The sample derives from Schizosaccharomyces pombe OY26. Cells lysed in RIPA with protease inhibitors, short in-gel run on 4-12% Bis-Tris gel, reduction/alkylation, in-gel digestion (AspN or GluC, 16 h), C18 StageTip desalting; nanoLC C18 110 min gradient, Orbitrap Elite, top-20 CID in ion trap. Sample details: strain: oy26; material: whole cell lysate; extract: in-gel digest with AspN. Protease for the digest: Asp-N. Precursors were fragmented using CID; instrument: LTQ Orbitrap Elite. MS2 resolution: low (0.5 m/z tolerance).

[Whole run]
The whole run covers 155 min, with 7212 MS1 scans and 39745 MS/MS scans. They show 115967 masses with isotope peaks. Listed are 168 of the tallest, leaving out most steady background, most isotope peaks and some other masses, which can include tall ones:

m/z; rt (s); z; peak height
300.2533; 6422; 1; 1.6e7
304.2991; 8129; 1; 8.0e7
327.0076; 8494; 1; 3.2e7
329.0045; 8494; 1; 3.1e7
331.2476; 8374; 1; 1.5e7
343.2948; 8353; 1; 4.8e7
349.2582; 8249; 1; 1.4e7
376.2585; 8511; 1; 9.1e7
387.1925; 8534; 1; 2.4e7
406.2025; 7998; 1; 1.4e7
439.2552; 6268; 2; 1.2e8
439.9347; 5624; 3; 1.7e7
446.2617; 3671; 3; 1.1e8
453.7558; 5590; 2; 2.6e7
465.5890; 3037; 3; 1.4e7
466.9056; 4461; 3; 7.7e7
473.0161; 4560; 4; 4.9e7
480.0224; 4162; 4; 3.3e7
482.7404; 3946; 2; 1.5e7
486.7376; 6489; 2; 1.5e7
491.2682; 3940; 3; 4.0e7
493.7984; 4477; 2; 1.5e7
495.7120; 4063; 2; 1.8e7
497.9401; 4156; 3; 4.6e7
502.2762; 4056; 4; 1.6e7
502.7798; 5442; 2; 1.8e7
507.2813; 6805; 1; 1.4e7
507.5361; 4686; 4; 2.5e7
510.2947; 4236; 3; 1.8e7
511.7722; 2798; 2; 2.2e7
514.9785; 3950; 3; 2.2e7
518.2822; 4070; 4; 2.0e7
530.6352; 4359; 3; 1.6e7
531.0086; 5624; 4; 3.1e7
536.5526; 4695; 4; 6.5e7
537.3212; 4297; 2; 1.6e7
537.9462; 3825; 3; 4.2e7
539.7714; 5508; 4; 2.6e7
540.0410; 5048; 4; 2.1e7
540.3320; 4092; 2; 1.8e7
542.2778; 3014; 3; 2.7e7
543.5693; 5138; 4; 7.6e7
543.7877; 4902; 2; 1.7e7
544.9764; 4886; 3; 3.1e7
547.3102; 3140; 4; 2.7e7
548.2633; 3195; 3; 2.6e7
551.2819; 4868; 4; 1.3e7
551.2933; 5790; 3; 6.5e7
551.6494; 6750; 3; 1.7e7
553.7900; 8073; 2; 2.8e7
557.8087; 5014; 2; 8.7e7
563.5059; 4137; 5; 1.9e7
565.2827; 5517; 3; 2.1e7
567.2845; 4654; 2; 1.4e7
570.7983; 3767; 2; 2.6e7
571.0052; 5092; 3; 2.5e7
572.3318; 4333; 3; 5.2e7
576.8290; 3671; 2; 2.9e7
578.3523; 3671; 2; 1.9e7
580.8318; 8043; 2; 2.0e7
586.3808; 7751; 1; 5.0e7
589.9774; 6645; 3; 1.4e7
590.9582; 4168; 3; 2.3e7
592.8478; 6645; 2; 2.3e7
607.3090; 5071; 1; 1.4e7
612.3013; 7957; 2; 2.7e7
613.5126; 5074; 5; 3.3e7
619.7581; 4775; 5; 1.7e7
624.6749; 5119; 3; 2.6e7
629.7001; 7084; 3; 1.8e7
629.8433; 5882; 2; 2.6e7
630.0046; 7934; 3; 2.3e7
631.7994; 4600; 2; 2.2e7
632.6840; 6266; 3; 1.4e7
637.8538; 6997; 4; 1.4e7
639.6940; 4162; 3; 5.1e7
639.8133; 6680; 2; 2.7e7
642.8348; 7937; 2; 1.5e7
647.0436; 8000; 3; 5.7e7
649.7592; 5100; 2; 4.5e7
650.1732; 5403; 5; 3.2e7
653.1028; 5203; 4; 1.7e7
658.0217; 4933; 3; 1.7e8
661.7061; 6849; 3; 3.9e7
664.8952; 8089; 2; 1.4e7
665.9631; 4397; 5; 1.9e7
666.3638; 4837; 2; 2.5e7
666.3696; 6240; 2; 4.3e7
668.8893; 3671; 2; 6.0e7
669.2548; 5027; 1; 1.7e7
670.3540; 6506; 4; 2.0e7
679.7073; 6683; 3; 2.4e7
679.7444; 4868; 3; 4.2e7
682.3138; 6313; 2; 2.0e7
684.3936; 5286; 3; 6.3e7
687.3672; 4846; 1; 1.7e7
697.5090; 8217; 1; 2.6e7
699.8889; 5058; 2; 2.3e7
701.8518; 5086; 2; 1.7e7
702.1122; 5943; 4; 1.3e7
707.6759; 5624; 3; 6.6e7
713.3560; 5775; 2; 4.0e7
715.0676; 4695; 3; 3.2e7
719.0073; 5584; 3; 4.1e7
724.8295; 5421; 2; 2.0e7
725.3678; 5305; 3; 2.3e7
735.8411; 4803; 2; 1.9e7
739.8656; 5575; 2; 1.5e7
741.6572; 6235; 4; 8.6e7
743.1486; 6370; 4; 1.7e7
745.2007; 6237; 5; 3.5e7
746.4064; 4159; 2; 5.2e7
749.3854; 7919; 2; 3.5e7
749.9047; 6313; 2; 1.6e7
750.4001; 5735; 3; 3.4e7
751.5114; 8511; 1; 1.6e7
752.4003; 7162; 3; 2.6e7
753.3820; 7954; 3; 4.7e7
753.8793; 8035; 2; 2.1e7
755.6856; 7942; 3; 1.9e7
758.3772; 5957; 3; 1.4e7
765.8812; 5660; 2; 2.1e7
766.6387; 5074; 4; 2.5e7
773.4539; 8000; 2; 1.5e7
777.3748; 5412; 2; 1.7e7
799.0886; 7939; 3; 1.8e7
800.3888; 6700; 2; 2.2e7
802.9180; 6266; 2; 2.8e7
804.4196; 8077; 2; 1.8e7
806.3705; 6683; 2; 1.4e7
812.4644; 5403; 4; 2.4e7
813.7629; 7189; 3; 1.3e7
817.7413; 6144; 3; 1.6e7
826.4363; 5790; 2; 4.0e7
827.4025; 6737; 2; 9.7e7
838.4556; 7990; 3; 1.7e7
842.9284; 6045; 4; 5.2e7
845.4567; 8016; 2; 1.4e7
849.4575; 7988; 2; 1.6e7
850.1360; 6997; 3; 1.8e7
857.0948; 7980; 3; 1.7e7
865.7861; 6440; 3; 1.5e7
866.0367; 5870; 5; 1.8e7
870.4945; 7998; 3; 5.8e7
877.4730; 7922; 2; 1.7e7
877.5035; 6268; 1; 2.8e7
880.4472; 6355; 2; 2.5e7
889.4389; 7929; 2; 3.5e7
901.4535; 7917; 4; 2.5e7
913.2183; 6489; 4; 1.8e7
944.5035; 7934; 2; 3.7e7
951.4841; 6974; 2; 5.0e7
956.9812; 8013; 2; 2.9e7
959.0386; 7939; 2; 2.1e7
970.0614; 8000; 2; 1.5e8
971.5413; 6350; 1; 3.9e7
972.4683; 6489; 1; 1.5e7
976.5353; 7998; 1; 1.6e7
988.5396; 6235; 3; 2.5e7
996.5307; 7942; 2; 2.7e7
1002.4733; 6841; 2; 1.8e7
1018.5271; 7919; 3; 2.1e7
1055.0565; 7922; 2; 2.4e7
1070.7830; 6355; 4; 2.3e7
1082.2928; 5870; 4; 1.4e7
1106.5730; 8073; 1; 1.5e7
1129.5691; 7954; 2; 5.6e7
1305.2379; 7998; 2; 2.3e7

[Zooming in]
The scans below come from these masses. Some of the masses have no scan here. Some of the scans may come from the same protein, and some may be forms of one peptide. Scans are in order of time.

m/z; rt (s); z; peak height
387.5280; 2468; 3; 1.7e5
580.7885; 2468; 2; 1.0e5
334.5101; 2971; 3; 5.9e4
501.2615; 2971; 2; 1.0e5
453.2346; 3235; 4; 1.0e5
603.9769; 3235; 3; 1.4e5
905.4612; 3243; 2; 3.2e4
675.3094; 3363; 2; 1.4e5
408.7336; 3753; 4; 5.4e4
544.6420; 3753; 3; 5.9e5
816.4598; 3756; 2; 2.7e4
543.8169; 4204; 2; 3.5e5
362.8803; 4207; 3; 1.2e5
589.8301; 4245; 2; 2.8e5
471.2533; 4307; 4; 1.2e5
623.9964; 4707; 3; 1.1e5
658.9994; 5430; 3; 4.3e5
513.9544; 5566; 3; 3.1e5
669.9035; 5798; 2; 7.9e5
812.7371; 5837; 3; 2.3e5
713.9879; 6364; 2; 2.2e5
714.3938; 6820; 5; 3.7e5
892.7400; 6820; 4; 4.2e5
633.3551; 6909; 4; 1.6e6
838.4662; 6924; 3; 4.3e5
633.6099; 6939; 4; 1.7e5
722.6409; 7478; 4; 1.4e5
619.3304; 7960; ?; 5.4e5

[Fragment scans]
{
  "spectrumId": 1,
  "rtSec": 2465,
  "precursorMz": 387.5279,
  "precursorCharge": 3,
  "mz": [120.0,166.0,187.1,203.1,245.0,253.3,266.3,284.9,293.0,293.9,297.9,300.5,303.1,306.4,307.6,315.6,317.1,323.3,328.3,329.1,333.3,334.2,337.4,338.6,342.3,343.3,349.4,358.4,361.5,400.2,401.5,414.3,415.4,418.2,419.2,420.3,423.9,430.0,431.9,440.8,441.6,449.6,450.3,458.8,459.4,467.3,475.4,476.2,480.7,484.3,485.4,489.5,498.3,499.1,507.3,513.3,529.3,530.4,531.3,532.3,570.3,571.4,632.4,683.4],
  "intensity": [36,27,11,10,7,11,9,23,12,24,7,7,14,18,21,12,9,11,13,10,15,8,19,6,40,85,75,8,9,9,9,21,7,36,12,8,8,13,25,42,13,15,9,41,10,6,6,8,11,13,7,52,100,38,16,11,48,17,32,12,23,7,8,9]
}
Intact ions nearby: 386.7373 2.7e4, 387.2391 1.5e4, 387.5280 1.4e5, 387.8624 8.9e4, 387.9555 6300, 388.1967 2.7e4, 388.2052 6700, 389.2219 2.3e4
Assignments: 120.0: Imm-F | 166.0: y1 | 245.0: b2 | 266.3: y4 2+ | 303.1: y2 | 315.6: b5 2+ | 349.4: y8 3+ | 400.2: y3-H2O | 418.2: y3 | 419.2: y3 M+1 | 430.0: b7 2+ | 458.8: y7 2+ | 498.3: b8 2+ | 529.3: b4 | 530.4: b4 M+1 | 531.3: y4 | 532.3: y4 M+1 | 632.4: y5
ID: DERKTIDHF
ID confidence: almost certain
Runners-up: nothing close

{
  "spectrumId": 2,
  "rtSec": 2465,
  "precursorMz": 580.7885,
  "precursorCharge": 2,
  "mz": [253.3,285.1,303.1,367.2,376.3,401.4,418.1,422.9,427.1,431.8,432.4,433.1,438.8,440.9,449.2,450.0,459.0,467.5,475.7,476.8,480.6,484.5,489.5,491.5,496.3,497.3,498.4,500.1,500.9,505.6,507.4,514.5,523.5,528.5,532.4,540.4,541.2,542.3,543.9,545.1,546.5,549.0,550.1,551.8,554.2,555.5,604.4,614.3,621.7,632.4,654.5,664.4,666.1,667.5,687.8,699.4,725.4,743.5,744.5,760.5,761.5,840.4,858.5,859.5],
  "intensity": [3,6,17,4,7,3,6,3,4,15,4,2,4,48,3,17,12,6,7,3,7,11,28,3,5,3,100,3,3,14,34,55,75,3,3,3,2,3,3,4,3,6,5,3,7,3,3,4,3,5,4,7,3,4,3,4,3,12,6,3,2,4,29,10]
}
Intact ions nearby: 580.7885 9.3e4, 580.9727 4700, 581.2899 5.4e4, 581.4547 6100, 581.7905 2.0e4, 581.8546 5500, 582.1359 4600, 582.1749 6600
Same neutral mass as scan 1, in a different charge state and at about the same time. The peaks in common include that scan's b8 2+, y2, y3, y5 and y7 2+.
Assignments: 285.1: y2-H2O | 303.1: y2 | 418.1: y3 | 450.0: y7-H2O 2+ | 459.0: y7 2+ | 498.4: b8 2+ | 514.5: y8-H2O 2+ | 523.5: y8 2+ | 614.3: y5-H2O | 632.4: y5 | 725.4: b6-H2O | 743.5: b6 | 744.5: b6 M+1 | 760.5: y6 | 840.4: b7-H2O | 858.5: b7 | 859.5: b7 M+1
ID: DERKTIDHF
ID confidence: almost certain
Runners-up: nothing close

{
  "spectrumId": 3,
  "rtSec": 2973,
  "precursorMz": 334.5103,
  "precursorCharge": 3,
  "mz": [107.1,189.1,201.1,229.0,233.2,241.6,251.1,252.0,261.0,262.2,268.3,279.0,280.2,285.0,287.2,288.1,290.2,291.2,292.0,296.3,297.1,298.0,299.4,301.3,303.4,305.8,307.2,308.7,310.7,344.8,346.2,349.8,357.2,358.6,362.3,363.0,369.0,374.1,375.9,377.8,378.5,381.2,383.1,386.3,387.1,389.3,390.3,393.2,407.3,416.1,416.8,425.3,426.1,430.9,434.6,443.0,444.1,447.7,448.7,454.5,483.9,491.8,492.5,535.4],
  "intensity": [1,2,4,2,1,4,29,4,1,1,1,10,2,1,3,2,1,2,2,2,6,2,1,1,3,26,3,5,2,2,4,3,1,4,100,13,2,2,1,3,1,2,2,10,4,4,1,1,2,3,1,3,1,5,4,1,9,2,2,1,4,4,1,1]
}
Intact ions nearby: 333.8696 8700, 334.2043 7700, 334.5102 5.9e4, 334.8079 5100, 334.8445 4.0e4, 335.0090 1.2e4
Assignments: 241.6: y4 2+ | 251.1: a2 | 279.0: b2 | 305.8: y5 2+ | 362.3: y6 2+ | 444.1: y7 2+
ID: DYLQRHLG
ID confidence: almost certain
Runners-up: nothing close

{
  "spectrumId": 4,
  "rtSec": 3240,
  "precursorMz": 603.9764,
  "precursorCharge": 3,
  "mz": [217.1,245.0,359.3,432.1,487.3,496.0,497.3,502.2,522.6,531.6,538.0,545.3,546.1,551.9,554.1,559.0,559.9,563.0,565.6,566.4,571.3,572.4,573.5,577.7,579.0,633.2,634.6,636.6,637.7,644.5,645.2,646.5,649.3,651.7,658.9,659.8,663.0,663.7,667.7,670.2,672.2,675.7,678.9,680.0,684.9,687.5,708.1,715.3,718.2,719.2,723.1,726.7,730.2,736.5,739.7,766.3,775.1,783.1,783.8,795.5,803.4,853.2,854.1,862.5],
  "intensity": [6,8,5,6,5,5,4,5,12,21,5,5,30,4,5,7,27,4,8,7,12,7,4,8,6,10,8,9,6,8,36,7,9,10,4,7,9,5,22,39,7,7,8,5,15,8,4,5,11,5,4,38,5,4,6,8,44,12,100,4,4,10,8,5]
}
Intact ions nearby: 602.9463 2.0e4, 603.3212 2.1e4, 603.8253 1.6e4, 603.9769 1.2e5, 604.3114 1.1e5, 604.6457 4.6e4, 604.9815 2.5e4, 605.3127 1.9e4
Assignments: 359.3: b3 | 432.1: y7 2+ | 496.0: y8 2+ | 522.6: y9-H2O 2+ or b4 | 531.6: y9 2+ | 645.2: y11 2+ | 726.7: y12 2+ | 783.8: y13 2+ | 862.5: y7
ID: DENYNLAKTQMLKNK
ID confidence: almost certain
Runners-up: nothing close

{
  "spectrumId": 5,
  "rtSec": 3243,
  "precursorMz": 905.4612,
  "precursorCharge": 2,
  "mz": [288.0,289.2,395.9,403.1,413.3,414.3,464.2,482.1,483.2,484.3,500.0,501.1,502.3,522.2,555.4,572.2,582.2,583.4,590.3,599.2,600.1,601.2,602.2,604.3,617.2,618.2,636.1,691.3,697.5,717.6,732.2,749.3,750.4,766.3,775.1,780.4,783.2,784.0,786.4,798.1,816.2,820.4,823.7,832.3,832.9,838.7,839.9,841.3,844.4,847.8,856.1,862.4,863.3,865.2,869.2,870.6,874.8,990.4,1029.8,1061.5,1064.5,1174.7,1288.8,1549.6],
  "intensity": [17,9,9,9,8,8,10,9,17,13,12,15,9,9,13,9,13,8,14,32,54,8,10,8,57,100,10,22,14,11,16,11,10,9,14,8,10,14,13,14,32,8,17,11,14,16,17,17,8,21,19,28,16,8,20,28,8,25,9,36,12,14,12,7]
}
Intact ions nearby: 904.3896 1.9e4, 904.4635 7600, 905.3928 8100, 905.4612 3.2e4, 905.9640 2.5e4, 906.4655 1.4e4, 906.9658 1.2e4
Assignments: 522.2: b4 | 618.2: b5-H2O | 636.1: b5 | 732.2: b6-NH3 | 749.3: b6 | 820.4: b7 | 844.4: y7-H2O | 862.4: y7 | 863.3: y7 M+1 | 990.4: y8 | 1061.5: y9 | 1174.7: y10 | 1288.8: y11 | 1549.6: b13
ID: DENYNLAKTQMLKNK
ID confidence: almost certain
Runners-up: nothing close

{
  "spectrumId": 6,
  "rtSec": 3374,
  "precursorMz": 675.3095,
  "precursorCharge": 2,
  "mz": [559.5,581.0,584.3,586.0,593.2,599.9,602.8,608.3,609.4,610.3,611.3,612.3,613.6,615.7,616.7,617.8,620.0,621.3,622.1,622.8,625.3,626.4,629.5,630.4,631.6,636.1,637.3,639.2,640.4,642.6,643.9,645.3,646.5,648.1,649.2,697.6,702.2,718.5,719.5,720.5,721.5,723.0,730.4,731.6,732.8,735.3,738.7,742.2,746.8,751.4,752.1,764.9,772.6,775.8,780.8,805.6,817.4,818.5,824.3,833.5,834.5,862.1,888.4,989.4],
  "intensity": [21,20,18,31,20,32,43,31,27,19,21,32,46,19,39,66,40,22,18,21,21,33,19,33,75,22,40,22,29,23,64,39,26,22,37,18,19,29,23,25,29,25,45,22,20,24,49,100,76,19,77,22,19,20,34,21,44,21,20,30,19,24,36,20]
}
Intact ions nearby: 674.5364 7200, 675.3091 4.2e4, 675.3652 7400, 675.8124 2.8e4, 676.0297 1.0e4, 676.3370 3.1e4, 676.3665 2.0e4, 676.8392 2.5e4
Assignments: 617.8: y11 2+ | 730.4: b6 | 731.6: b6 M+1 | 817.4: b7 | 818.5: b7 M+1 | 888.4: b8 | 989.4: b9
ID: DAC[Carbamidomethyl]NRISATENV
ID confidence: almost certain
Runners-up: nothing close

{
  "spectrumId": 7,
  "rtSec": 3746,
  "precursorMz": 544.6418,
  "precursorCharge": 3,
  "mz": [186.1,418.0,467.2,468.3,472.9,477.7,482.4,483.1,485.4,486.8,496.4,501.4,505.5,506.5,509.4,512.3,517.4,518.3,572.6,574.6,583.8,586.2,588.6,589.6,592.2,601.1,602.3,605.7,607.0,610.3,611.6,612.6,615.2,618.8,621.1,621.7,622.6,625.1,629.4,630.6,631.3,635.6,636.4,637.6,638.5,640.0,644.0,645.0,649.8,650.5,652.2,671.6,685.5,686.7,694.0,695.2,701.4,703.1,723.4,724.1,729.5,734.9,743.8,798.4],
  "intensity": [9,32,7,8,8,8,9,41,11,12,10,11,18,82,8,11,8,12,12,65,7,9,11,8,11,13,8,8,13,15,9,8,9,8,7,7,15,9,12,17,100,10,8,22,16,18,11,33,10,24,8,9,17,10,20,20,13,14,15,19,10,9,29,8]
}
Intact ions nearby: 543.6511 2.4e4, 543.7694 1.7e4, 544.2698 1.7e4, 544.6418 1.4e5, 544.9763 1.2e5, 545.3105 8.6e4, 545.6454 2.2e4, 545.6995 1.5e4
Assignments: 418.0: y7 2+ | 467.2: b5-H2O | 468.3: b5-NH3 | 482.4: y8 2+ | 483.1: y13 3+ | 485.4: b5 | 506.5: y14 3+ | 574.6: y10 2+ | 631.3: y11 2+ | 637.6: b12 2+ | 694.0: b13 2+ | 723.4: y13 2+ | 798.4: b8
ID: DAGKLSPEGYRVLVK
ID confidence: almost certain
Runners-up: nothing close

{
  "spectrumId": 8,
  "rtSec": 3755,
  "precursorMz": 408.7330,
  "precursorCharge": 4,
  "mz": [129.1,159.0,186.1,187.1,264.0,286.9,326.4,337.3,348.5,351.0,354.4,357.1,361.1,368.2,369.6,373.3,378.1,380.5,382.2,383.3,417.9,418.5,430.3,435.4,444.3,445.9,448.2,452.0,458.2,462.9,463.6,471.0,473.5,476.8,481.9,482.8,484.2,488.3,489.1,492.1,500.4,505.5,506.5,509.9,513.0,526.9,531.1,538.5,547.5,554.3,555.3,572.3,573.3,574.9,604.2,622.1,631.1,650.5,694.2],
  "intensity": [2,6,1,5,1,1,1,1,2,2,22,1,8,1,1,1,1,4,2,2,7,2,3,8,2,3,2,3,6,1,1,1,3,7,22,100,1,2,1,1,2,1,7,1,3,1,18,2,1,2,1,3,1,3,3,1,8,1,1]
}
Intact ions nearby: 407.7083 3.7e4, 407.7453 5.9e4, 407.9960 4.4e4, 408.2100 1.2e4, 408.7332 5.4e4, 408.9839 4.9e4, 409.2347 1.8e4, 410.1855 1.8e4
Assignments: 159.0: a2 | 187.1: b2 | 354.4: y9 3+ | 417.9: y7 2+ | 458.2: y4 | 531.1: y9 2+ | 554.3: b6-H2O | 572.3: b6 | 573.3: b6 M+1 | 631.1: y11 2+
ID: DAGKLSPEGYRVLVK
ID confidence: almost certain
Runners-up: nothing close

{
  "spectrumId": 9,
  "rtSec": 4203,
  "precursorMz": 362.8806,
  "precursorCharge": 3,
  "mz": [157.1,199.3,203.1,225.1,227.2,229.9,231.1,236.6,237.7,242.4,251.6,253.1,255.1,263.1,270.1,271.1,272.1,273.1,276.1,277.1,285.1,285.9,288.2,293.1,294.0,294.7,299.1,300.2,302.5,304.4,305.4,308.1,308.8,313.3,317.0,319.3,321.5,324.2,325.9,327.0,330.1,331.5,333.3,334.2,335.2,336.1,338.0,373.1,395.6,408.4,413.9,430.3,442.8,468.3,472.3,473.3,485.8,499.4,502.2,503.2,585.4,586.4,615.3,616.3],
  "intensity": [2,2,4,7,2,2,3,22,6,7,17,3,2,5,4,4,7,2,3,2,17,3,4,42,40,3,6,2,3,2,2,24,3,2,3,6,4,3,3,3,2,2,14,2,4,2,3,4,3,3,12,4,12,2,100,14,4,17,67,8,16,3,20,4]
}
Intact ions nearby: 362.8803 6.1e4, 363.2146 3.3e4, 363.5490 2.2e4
Assignments: 203.1: y2 | 236.6: y4 2+ | 251.6: b4 2+ | 272.1: b2 | 293.1: y5 2+ | 308.1: b5 2+ | 333.3: b8 3+ | 373.1: b3 | 442.8: b7 2+ | 472.3: y4 | 473.3: y4 M+1 | 499.4: b8 2+ | 502.2: b4 | 503.2: b4 M+1 | 585.4: y5 | 586.4: y5 M+1 | 615.3: b5 | 616.3: b5 M+1
ID: DRTELLRLA
ID confidence: almost certain
Runners-up: nothing close

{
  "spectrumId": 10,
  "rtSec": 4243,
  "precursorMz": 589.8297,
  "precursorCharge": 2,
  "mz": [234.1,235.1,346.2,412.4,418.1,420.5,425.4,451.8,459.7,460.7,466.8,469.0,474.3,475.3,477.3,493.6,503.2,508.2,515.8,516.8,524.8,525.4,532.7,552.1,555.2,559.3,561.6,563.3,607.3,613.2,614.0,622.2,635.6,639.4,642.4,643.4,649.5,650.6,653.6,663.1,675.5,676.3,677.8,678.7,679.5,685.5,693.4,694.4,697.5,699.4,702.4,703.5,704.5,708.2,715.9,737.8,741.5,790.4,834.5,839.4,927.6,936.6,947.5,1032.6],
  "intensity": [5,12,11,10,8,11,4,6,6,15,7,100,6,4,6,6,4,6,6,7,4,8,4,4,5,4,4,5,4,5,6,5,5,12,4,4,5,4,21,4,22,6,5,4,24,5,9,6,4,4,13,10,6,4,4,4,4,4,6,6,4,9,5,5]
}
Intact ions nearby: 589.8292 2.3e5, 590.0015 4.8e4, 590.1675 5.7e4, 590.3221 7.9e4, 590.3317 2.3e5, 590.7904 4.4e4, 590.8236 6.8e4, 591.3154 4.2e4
Assignments: 234.1: y2 | 420.5: y7 2+ | 469.0: y8 2+ | 477.3: b4 | 525.4: y9 2+ | 685.5: y6-NH3 | 702.4: y6 | 839.4: y7 | 927.6: b8-H2O | 936.6: y8
ID: [Acetyl]-SIPHINKLSQ
ID confidence: almost certain
Runners-up: nothing close

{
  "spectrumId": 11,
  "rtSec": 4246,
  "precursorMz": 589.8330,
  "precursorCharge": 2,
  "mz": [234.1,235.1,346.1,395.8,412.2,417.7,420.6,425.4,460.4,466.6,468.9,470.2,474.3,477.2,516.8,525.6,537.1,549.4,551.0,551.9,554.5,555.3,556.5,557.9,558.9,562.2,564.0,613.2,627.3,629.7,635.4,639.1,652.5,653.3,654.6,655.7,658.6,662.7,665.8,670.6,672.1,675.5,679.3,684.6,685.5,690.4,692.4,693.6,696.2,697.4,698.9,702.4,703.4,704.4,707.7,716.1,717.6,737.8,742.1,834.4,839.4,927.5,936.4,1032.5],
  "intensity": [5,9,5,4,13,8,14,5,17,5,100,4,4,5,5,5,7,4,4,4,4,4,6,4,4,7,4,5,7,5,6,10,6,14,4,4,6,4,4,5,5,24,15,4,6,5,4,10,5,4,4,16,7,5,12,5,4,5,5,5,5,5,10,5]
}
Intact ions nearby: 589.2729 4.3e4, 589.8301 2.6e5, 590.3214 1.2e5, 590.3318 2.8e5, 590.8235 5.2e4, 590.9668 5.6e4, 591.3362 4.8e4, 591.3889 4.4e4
The same precursor as scan 10 and at about the same time. Shared peaks include scan 10's b4, y2, y6, y7, y7 2+, y8 and y8 2+.
Assignments: 234.1: y2 | 420.6: y7 2+ | 468.9: y8 2+ | 477.2: b4 | 702.4: y6 | 703.4: y6 M+1 | 839.4: y7 | 927.5: b8-H2O | 936.4: y8
ID: [Acetyl]-SIPHINKLSQ
ID confidence: almost certain
Runners-up: nothing close

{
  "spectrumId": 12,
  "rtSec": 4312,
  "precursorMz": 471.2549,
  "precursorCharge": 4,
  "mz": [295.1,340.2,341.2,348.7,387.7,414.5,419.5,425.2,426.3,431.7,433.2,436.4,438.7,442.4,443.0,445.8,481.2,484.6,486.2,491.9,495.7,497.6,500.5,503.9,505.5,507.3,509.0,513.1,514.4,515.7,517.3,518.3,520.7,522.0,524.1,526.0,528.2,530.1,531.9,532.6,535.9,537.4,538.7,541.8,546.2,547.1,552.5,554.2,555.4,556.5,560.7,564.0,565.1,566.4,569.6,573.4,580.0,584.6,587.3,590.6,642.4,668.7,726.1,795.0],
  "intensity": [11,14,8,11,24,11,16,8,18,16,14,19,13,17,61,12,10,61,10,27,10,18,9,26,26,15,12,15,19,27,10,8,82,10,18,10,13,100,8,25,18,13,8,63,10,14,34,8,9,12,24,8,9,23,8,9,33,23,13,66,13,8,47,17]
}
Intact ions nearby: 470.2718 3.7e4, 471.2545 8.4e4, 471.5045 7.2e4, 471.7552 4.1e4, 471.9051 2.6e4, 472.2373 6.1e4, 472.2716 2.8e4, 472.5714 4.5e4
Assignments: 295.1: y2 | 419.5: b7 2+ | 484.6: b12 3+ | 486.2: b4 | 530.1: b13 3+ | 547.1: y4 | 580.0: y9 2+ | 587.3: b5 | 668.7: b11 2+ | 726.1: b12 2+
ID: DTRITHLLRQTDHYL
ID confidence: highly likely
Runners-up: nothing close

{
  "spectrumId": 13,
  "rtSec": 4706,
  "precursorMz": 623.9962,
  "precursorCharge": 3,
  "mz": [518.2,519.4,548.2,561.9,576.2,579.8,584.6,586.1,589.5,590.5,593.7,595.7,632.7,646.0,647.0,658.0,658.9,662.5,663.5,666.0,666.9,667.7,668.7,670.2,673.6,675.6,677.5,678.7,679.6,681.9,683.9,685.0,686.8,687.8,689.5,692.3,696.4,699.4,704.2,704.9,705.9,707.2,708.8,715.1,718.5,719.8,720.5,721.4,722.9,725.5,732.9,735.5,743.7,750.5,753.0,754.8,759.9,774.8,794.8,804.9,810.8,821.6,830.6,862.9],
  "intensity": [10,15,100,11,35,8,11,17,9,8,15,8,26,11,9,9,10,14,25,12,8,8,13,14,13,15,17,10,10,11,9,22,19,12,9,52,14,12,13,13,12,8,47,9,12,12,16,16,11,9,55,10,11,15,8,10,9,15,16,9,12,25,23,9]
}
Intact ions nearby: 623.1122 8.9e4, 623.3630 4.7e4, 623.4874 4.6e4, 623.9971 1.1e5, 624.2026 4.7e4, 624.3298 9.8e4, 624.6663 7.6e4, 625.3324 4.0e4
Assignments: 548.2: y16 3+ | 576.2: b12 2+ | 579.8: y17-H2O 3+ | 708.8: y14 2+ | 821.6: y16 2+
ID: DIPEGGAKGVILLGKDC[Carbamidomethyl]Q
ID confidence: highly likely
Runners-up: nothing close

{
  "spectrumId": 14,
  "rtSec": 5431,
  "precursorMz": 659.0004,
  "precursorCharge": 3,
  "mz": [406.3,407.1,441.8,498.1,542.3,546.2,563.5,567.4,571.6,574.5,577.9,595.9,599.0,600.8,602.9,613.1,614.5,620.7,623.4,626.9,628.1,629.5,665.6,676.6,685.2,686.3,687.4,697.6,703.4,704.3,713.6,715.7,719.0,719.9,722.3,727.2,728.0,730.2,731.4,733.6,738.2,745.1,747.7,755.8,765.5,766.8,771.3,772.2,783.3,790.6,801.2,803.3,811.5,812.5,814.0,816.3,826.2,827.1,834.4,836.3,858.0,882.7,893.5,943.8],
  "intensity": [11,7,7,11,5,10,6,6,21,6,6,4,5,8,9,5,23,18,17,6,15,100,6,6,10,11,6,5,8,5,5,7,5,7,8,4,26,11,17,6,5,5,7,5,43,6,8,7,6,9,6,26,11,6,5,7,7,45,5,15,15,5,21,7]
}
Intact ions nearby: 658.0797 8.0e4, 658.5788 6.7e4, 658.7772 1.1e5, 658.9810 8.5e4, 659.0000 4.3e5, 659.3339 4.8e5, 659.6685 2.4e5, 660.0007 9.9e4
Assignments: 498.1: b9 2+ | 542.3: b5 | 571.6: b10 2+ | 629.5: b17 3+ | 685.2: y7-H2O | 686.3: y7-NH3 | 703.4: y7 | 816.3: y8-H2O | 827.1: b15-H2O 2+ | 834.4: y8 | 836.3: b15 2+
ID: DKLGKPEILFMGPDENTA
ID confidence: highly likely
Runners-up: nothing close

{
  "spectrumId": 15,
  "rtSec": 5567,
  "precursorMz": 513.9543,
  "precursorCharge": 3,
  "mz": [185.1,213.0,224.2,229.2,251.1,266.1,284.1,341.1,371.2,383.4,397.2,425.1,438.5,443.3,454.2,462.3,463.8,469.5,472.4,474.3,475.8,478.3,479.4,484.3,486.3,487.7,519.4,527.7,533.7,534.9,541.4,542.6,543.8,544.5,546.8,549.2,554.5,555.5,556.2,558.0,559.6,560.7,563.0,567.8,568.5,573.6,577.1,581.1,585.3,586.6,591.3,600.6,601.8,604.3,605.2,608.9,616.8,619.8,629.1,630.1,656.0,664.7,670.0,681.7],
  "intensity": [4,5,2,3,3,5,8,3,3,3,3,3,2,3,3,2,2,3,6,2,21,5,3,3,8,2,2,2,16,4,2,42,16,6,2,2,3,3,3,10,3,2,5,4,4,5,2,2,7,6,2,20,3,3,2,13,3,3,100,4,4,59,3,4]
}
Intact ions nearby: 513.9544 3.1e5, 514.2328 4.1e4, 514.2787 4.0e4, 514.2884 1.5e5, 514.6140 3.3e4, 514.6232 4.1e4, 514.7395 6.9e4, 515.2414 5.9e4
Assignments: 213.0: b2 | 284.1: b3 | 341.1: b4 | 472.4: y4 | 475.8: y13 3+ | 486.3: y8 2+ | 585.3: y5 | 600.6: y10 2+ | 629.1: y11 2+ | 664.7: y12 2+
ID: DPAGLDRTELLRLA
ID confidence: almost certain
Runners-up: nothing close

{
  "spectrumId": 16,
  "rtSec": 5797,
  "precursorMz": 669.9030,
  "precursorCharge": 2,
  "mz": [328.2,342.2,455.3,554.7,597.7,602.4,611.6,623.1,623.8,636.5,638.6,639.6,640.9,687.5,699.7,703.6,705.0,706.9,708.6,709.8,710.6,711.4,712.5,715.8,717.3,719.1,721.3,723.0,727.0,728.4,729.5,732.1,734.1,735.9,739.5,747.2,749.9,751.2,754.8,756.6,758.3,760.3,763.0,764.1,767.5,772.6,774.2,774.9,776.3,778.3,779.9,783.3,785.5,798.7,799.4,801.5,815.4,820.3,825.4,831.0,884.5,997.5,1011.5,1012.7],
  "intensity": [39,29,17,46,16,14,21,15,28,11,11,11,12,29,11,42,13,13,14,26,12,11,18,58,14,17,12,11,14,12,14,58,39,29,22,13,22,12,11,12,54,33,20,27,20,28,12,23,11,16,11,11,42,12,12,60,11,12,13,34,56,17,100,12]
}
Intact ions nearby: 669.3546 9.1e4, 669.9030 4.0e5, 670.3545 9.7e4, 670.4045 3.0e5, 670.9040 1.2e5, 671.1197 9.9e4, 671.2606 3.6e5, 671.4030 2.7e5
Assignments: 328.2: y3 | 342.2: b3 | 455.3: b4 | 785.5: y7 | 884.5: y8 | 997.5: y9 | 1011.5: b9 | 1012.7: b9 M+1
ID: DLLIVNKSQPLV
ID confidence: highly likely
Runners-up: nothing close

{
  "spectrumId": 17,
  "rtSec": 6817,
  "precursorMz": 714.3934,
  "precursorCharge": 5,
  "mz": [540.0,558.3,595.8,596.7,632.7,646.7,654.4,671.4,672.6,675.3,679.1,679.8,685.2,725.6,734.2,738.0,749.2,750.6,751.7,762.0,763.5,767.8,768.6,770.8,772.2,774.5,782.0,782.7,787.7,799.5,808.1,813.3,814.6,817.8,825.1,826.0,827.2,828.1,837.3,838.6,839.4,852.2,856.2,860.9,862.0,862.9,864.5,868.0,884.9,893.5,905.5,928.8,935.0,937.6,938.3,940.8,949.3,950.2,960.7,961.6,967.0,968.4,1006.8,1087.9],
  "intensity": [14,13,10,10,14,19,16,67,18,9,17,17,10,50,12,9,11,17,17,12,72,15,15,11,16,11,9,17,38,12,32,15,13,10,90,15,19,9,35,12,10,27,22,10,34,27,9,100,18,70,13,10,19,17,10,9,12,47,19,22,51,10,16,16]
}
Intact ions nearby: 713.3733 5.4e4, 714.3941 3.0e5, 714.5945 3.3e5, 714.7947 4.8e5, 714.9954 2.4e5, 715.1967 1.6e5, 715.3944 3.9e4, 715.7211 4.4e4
Assignments: 558.3: b5 | 671.4: b6 | 725.6: y18 3+ | 763.5: y19 3+ | 808.1: y13 2+ | 825.1: y21 3+ | 893.5: y15 2+
ID: DSKINLPSLQNALYLLGIDEQQQKKLLENKN
ID confidence: highly likely
Runners-up: nothing close

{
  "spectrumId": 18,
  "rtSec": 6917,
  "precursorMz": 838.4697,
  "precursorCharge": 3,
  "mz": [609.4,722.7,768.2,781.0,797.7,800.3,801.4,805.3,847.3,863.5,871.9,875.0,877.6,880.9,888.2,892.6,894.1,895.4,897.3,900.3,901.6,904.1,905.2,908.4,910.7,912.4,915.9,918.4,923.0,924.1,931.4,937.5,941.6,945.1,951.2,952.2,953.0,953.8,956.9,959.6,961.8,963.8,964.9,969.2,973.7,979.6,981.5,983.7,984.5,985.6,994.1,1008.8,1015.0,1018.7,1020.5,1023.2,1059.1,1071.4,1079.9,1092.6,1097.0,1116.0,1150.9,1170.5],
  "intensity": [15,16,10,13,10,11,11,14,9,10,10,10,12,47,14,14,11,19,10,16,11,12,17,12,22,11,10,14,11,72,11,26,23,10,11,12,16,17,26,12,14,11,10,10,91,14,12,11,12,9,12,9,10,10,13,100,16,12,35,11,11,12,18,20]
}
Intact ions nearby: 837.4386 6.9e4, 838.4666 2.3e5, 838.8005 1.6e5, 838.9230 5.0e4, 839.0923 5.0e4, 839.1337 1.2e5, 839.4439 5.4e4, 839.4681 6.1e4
Assignments: 609.4: y5 | 722.7: y6 | 768.2: b15 2+ | 880.9: y15 2+ | 924.1: y16 2+ | 973.7: y17 2+ | 979.6: y8 | 1023.2: y18 2+ | 1079.9: y19 2+ | 1092.6: y9 | 1097.0: b21 2+ | 1150.9: y21 2+ | 1170.5: b22 2+
ID: VNAAIVVSSNRPNVLEQISSLFR
ID confidence: almost certain
Runners-up: nothing close

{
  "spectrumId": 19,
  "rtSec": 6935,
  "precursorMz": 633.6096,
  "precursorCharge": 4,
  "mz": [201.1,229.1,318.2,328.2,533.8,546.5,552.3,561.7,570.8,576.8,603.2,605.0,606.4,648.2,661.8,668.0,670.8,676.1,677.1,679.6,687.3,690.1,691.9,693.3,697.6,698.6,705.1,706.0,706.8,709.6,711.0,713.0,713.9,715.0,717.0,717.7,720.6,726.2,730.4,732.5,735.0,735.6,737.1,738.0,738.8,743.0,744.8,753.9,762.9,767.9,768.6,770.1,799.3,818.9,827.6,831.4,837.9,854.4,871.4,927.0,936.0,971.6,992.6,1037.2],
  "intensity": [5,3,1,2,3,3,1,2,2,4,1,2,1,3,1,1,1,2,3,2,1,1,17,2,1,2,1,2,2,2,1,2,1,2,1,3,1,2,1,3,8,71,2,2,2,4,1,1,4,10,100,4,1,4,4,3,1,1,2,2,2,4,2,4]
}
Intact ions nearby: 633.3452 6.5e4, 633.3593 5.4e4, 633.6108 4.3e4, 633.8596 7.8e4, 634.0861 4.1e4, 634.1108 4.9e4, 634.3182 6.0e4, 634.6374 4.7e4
Assignments: 201.1: a2 | 229.1: b2 | 328.2: b3 | 691.9: y20 3+ | 768.6: y7 | 827.6: y16 2+
ID: DLVMMAESGLGIAFKAKPKVQLLA isolated at M+1
ID confidence: almost certain
Runners-up: nothing close

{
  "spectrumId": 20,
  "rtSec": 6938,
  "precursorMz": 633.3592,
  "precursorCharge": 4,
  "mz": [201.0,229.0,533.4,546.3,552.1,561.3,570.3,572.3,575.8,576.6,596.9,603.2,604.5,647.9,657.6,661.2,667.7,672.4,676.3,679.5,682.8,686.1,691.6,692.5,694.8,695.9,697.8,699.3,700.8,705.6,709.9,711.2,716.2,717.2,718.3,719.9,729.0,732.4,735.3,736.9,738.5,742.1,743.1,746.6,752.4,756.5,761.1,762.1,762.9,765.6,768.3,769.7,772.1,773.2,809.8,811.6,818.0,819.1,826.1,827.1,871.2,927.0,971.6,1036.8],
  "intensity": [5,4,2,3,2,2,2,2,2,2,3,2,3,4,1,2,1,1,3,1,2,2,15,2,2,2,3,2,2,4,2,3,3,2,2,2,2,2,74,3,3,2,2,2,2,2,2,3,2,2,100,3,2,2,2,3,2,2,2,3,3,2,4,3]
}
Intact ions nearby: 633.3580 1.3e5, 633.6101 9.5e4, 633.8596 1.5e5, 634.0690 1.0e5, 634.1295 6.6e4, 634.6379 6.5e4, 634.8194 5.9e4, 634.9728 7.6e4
Assignments: 201.0: a2 | 229.0: b2 | 691.6: y20 3+ | 735.3: y21 3+ | 768.3: y7 or y22 3+ | 871.2: y17 2+ | 1036.8: y20 2+
ID: DLVMMAESGLGIAFKAKPKVQLLA
ID confidence: highly likely
Runners-up: nothing close

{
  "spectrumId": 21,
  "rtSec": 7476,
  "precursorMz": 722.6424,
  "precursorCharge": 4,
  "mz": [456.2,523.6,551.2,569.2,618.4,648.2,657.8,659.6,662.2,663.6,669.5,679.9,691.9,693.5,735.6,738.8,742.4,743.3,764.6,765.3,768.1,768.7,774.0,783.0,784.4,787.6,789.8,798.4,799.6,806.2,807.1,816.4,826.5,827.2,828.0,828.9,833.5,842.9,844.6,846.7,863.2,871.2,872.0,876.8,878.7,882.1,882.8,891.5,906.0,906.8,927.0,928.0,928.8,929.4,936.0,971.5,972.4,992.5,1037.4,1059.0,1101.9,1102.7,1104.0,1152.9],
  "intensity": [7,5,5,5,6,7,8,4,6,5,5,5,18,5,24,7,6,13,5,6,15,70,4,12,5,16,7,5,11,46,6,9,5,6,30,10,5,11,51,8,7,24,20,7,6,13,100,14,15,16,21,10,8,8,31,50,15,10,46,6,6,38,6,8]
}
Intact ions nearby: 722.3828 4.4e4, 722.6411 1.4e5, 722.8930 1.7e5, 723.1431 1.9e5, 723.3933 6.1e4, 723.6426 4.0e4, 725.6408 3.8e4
Assignments: 456.2: b5-NH3 | 569.2: b6-NH3 | 742.4: y14 2+ | 768.7: y7 | 798.4: b8-H2O | 806.2: y23 3+ | 816.4: b8 | 828.0: y16 2+ | 844.6: y24 3+ | 871.2: y17 2+ | 878.7: y8-H2O | 906.0: y26 3+ | 929.4: b9-H2O | 936.0: y18 2+ | 971.5: y19 2+
ID: DGANDLVMMAESGLGIAFKAKPKVQLLA
ID confidence: almost certain
Runners-up: nothing close

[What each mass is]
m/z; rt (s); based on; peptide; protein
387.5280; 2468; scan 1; DERKTIDHF; gdh2
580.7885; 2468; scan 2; DERKTIDHF; gdh2
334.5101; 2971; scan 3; DYLQRHLG; alo1
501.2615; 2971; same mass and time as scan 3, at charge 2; DYLQRHLG; alo1
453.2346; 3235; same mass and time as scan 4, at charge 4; DENYNLAKTQMLKNK; gdh2
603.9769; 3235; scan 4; DENYNLAKTQMLKNK; gdh2
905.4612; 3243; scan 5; DENYNLAKTQMLKNK; gdh2
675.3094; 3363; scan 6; DAC[Carbamidomethyl]NRISATENV; SPBC3H7.07c
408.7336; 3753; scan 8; DAGKLSPEGYRVLVK; gdh2
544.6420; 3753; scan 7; DAGKLSPEGYRVLVK; gdh2
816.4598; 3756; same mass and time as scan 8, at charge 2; DAGKLSPEGYRVLVK; gdh2
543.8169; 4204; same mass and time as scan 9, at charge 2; DRTELLRLA; gdh2
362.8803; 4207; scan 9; DRTELLRLA; gdh2
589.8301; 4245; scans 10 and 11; [Acetyl]-SIPHINKLSQ; alo1
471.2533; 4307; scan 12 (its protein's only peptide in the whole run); DTRITHLLRQTDHYL; snf21 (rests on one peptide)
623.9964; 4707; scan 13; DIPEGGAKGVILLGKDC[Carbamidomethyl]Q; gdh2
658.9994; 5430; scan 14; DKLGKPEILFMGPDENTA; gdh2
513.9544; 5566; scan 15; DPAGLDRTELLRLA; gdh2
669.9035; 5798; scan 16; DLLIVNKSQPLV; gdh2
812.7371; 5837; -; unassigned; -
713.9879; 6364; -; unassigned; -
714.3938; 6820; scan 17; DSKINLPSLQNALYLLGIDEQQQKKLLENKN; SPBC3H7.07c
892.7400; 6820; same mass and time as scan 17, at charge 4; DSKINLPSLQNALYLLGIDEQQQKKLLENKN; SPBC3H7.07c
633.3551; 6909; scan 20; DLVMMAESGLGIAFKAKPKVQLLA; SPBC3H7.07c
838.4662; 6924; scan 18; VNAAIVVSSNRPNVLEQISSLFR; SPBC3H7.07c
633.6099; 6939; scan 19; DLVMMAESGLGIAFKAKPKVQLLA isolated at M+1; SPBC3H7.07c
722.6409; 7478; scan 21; DGANDLVMMAESGLGIAFKAKPKVQLLA; SPBC3H7.07c
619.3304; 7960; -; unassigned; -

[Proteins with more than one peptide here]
- Scans 1, 2, 4, 5, 7, 8, 9, 13, 14, 15 and 16: 8 peptides of Probable NAD-specific glutamate dehydrogenase (gdh2, Q9USN5). These scans cover residues 632-664, 680-709 and 808-845 of its 1106 residues.
- Scans 3, 10 and 11: 2 peptides of D-arabinono-1,4-lactone oxidase (alo1, Q9HDX8). These scans cover residues 2-11 and 454-461 of its 461 residues.
- Scans 6, 17, 18, 19, 20 and 21: 5 peptides of Probable phosphoserine phosphatase (SPBC3H7.07c, O74382). These scans cover residues 2-24, 51-62 and 240-298 of its 298 residues.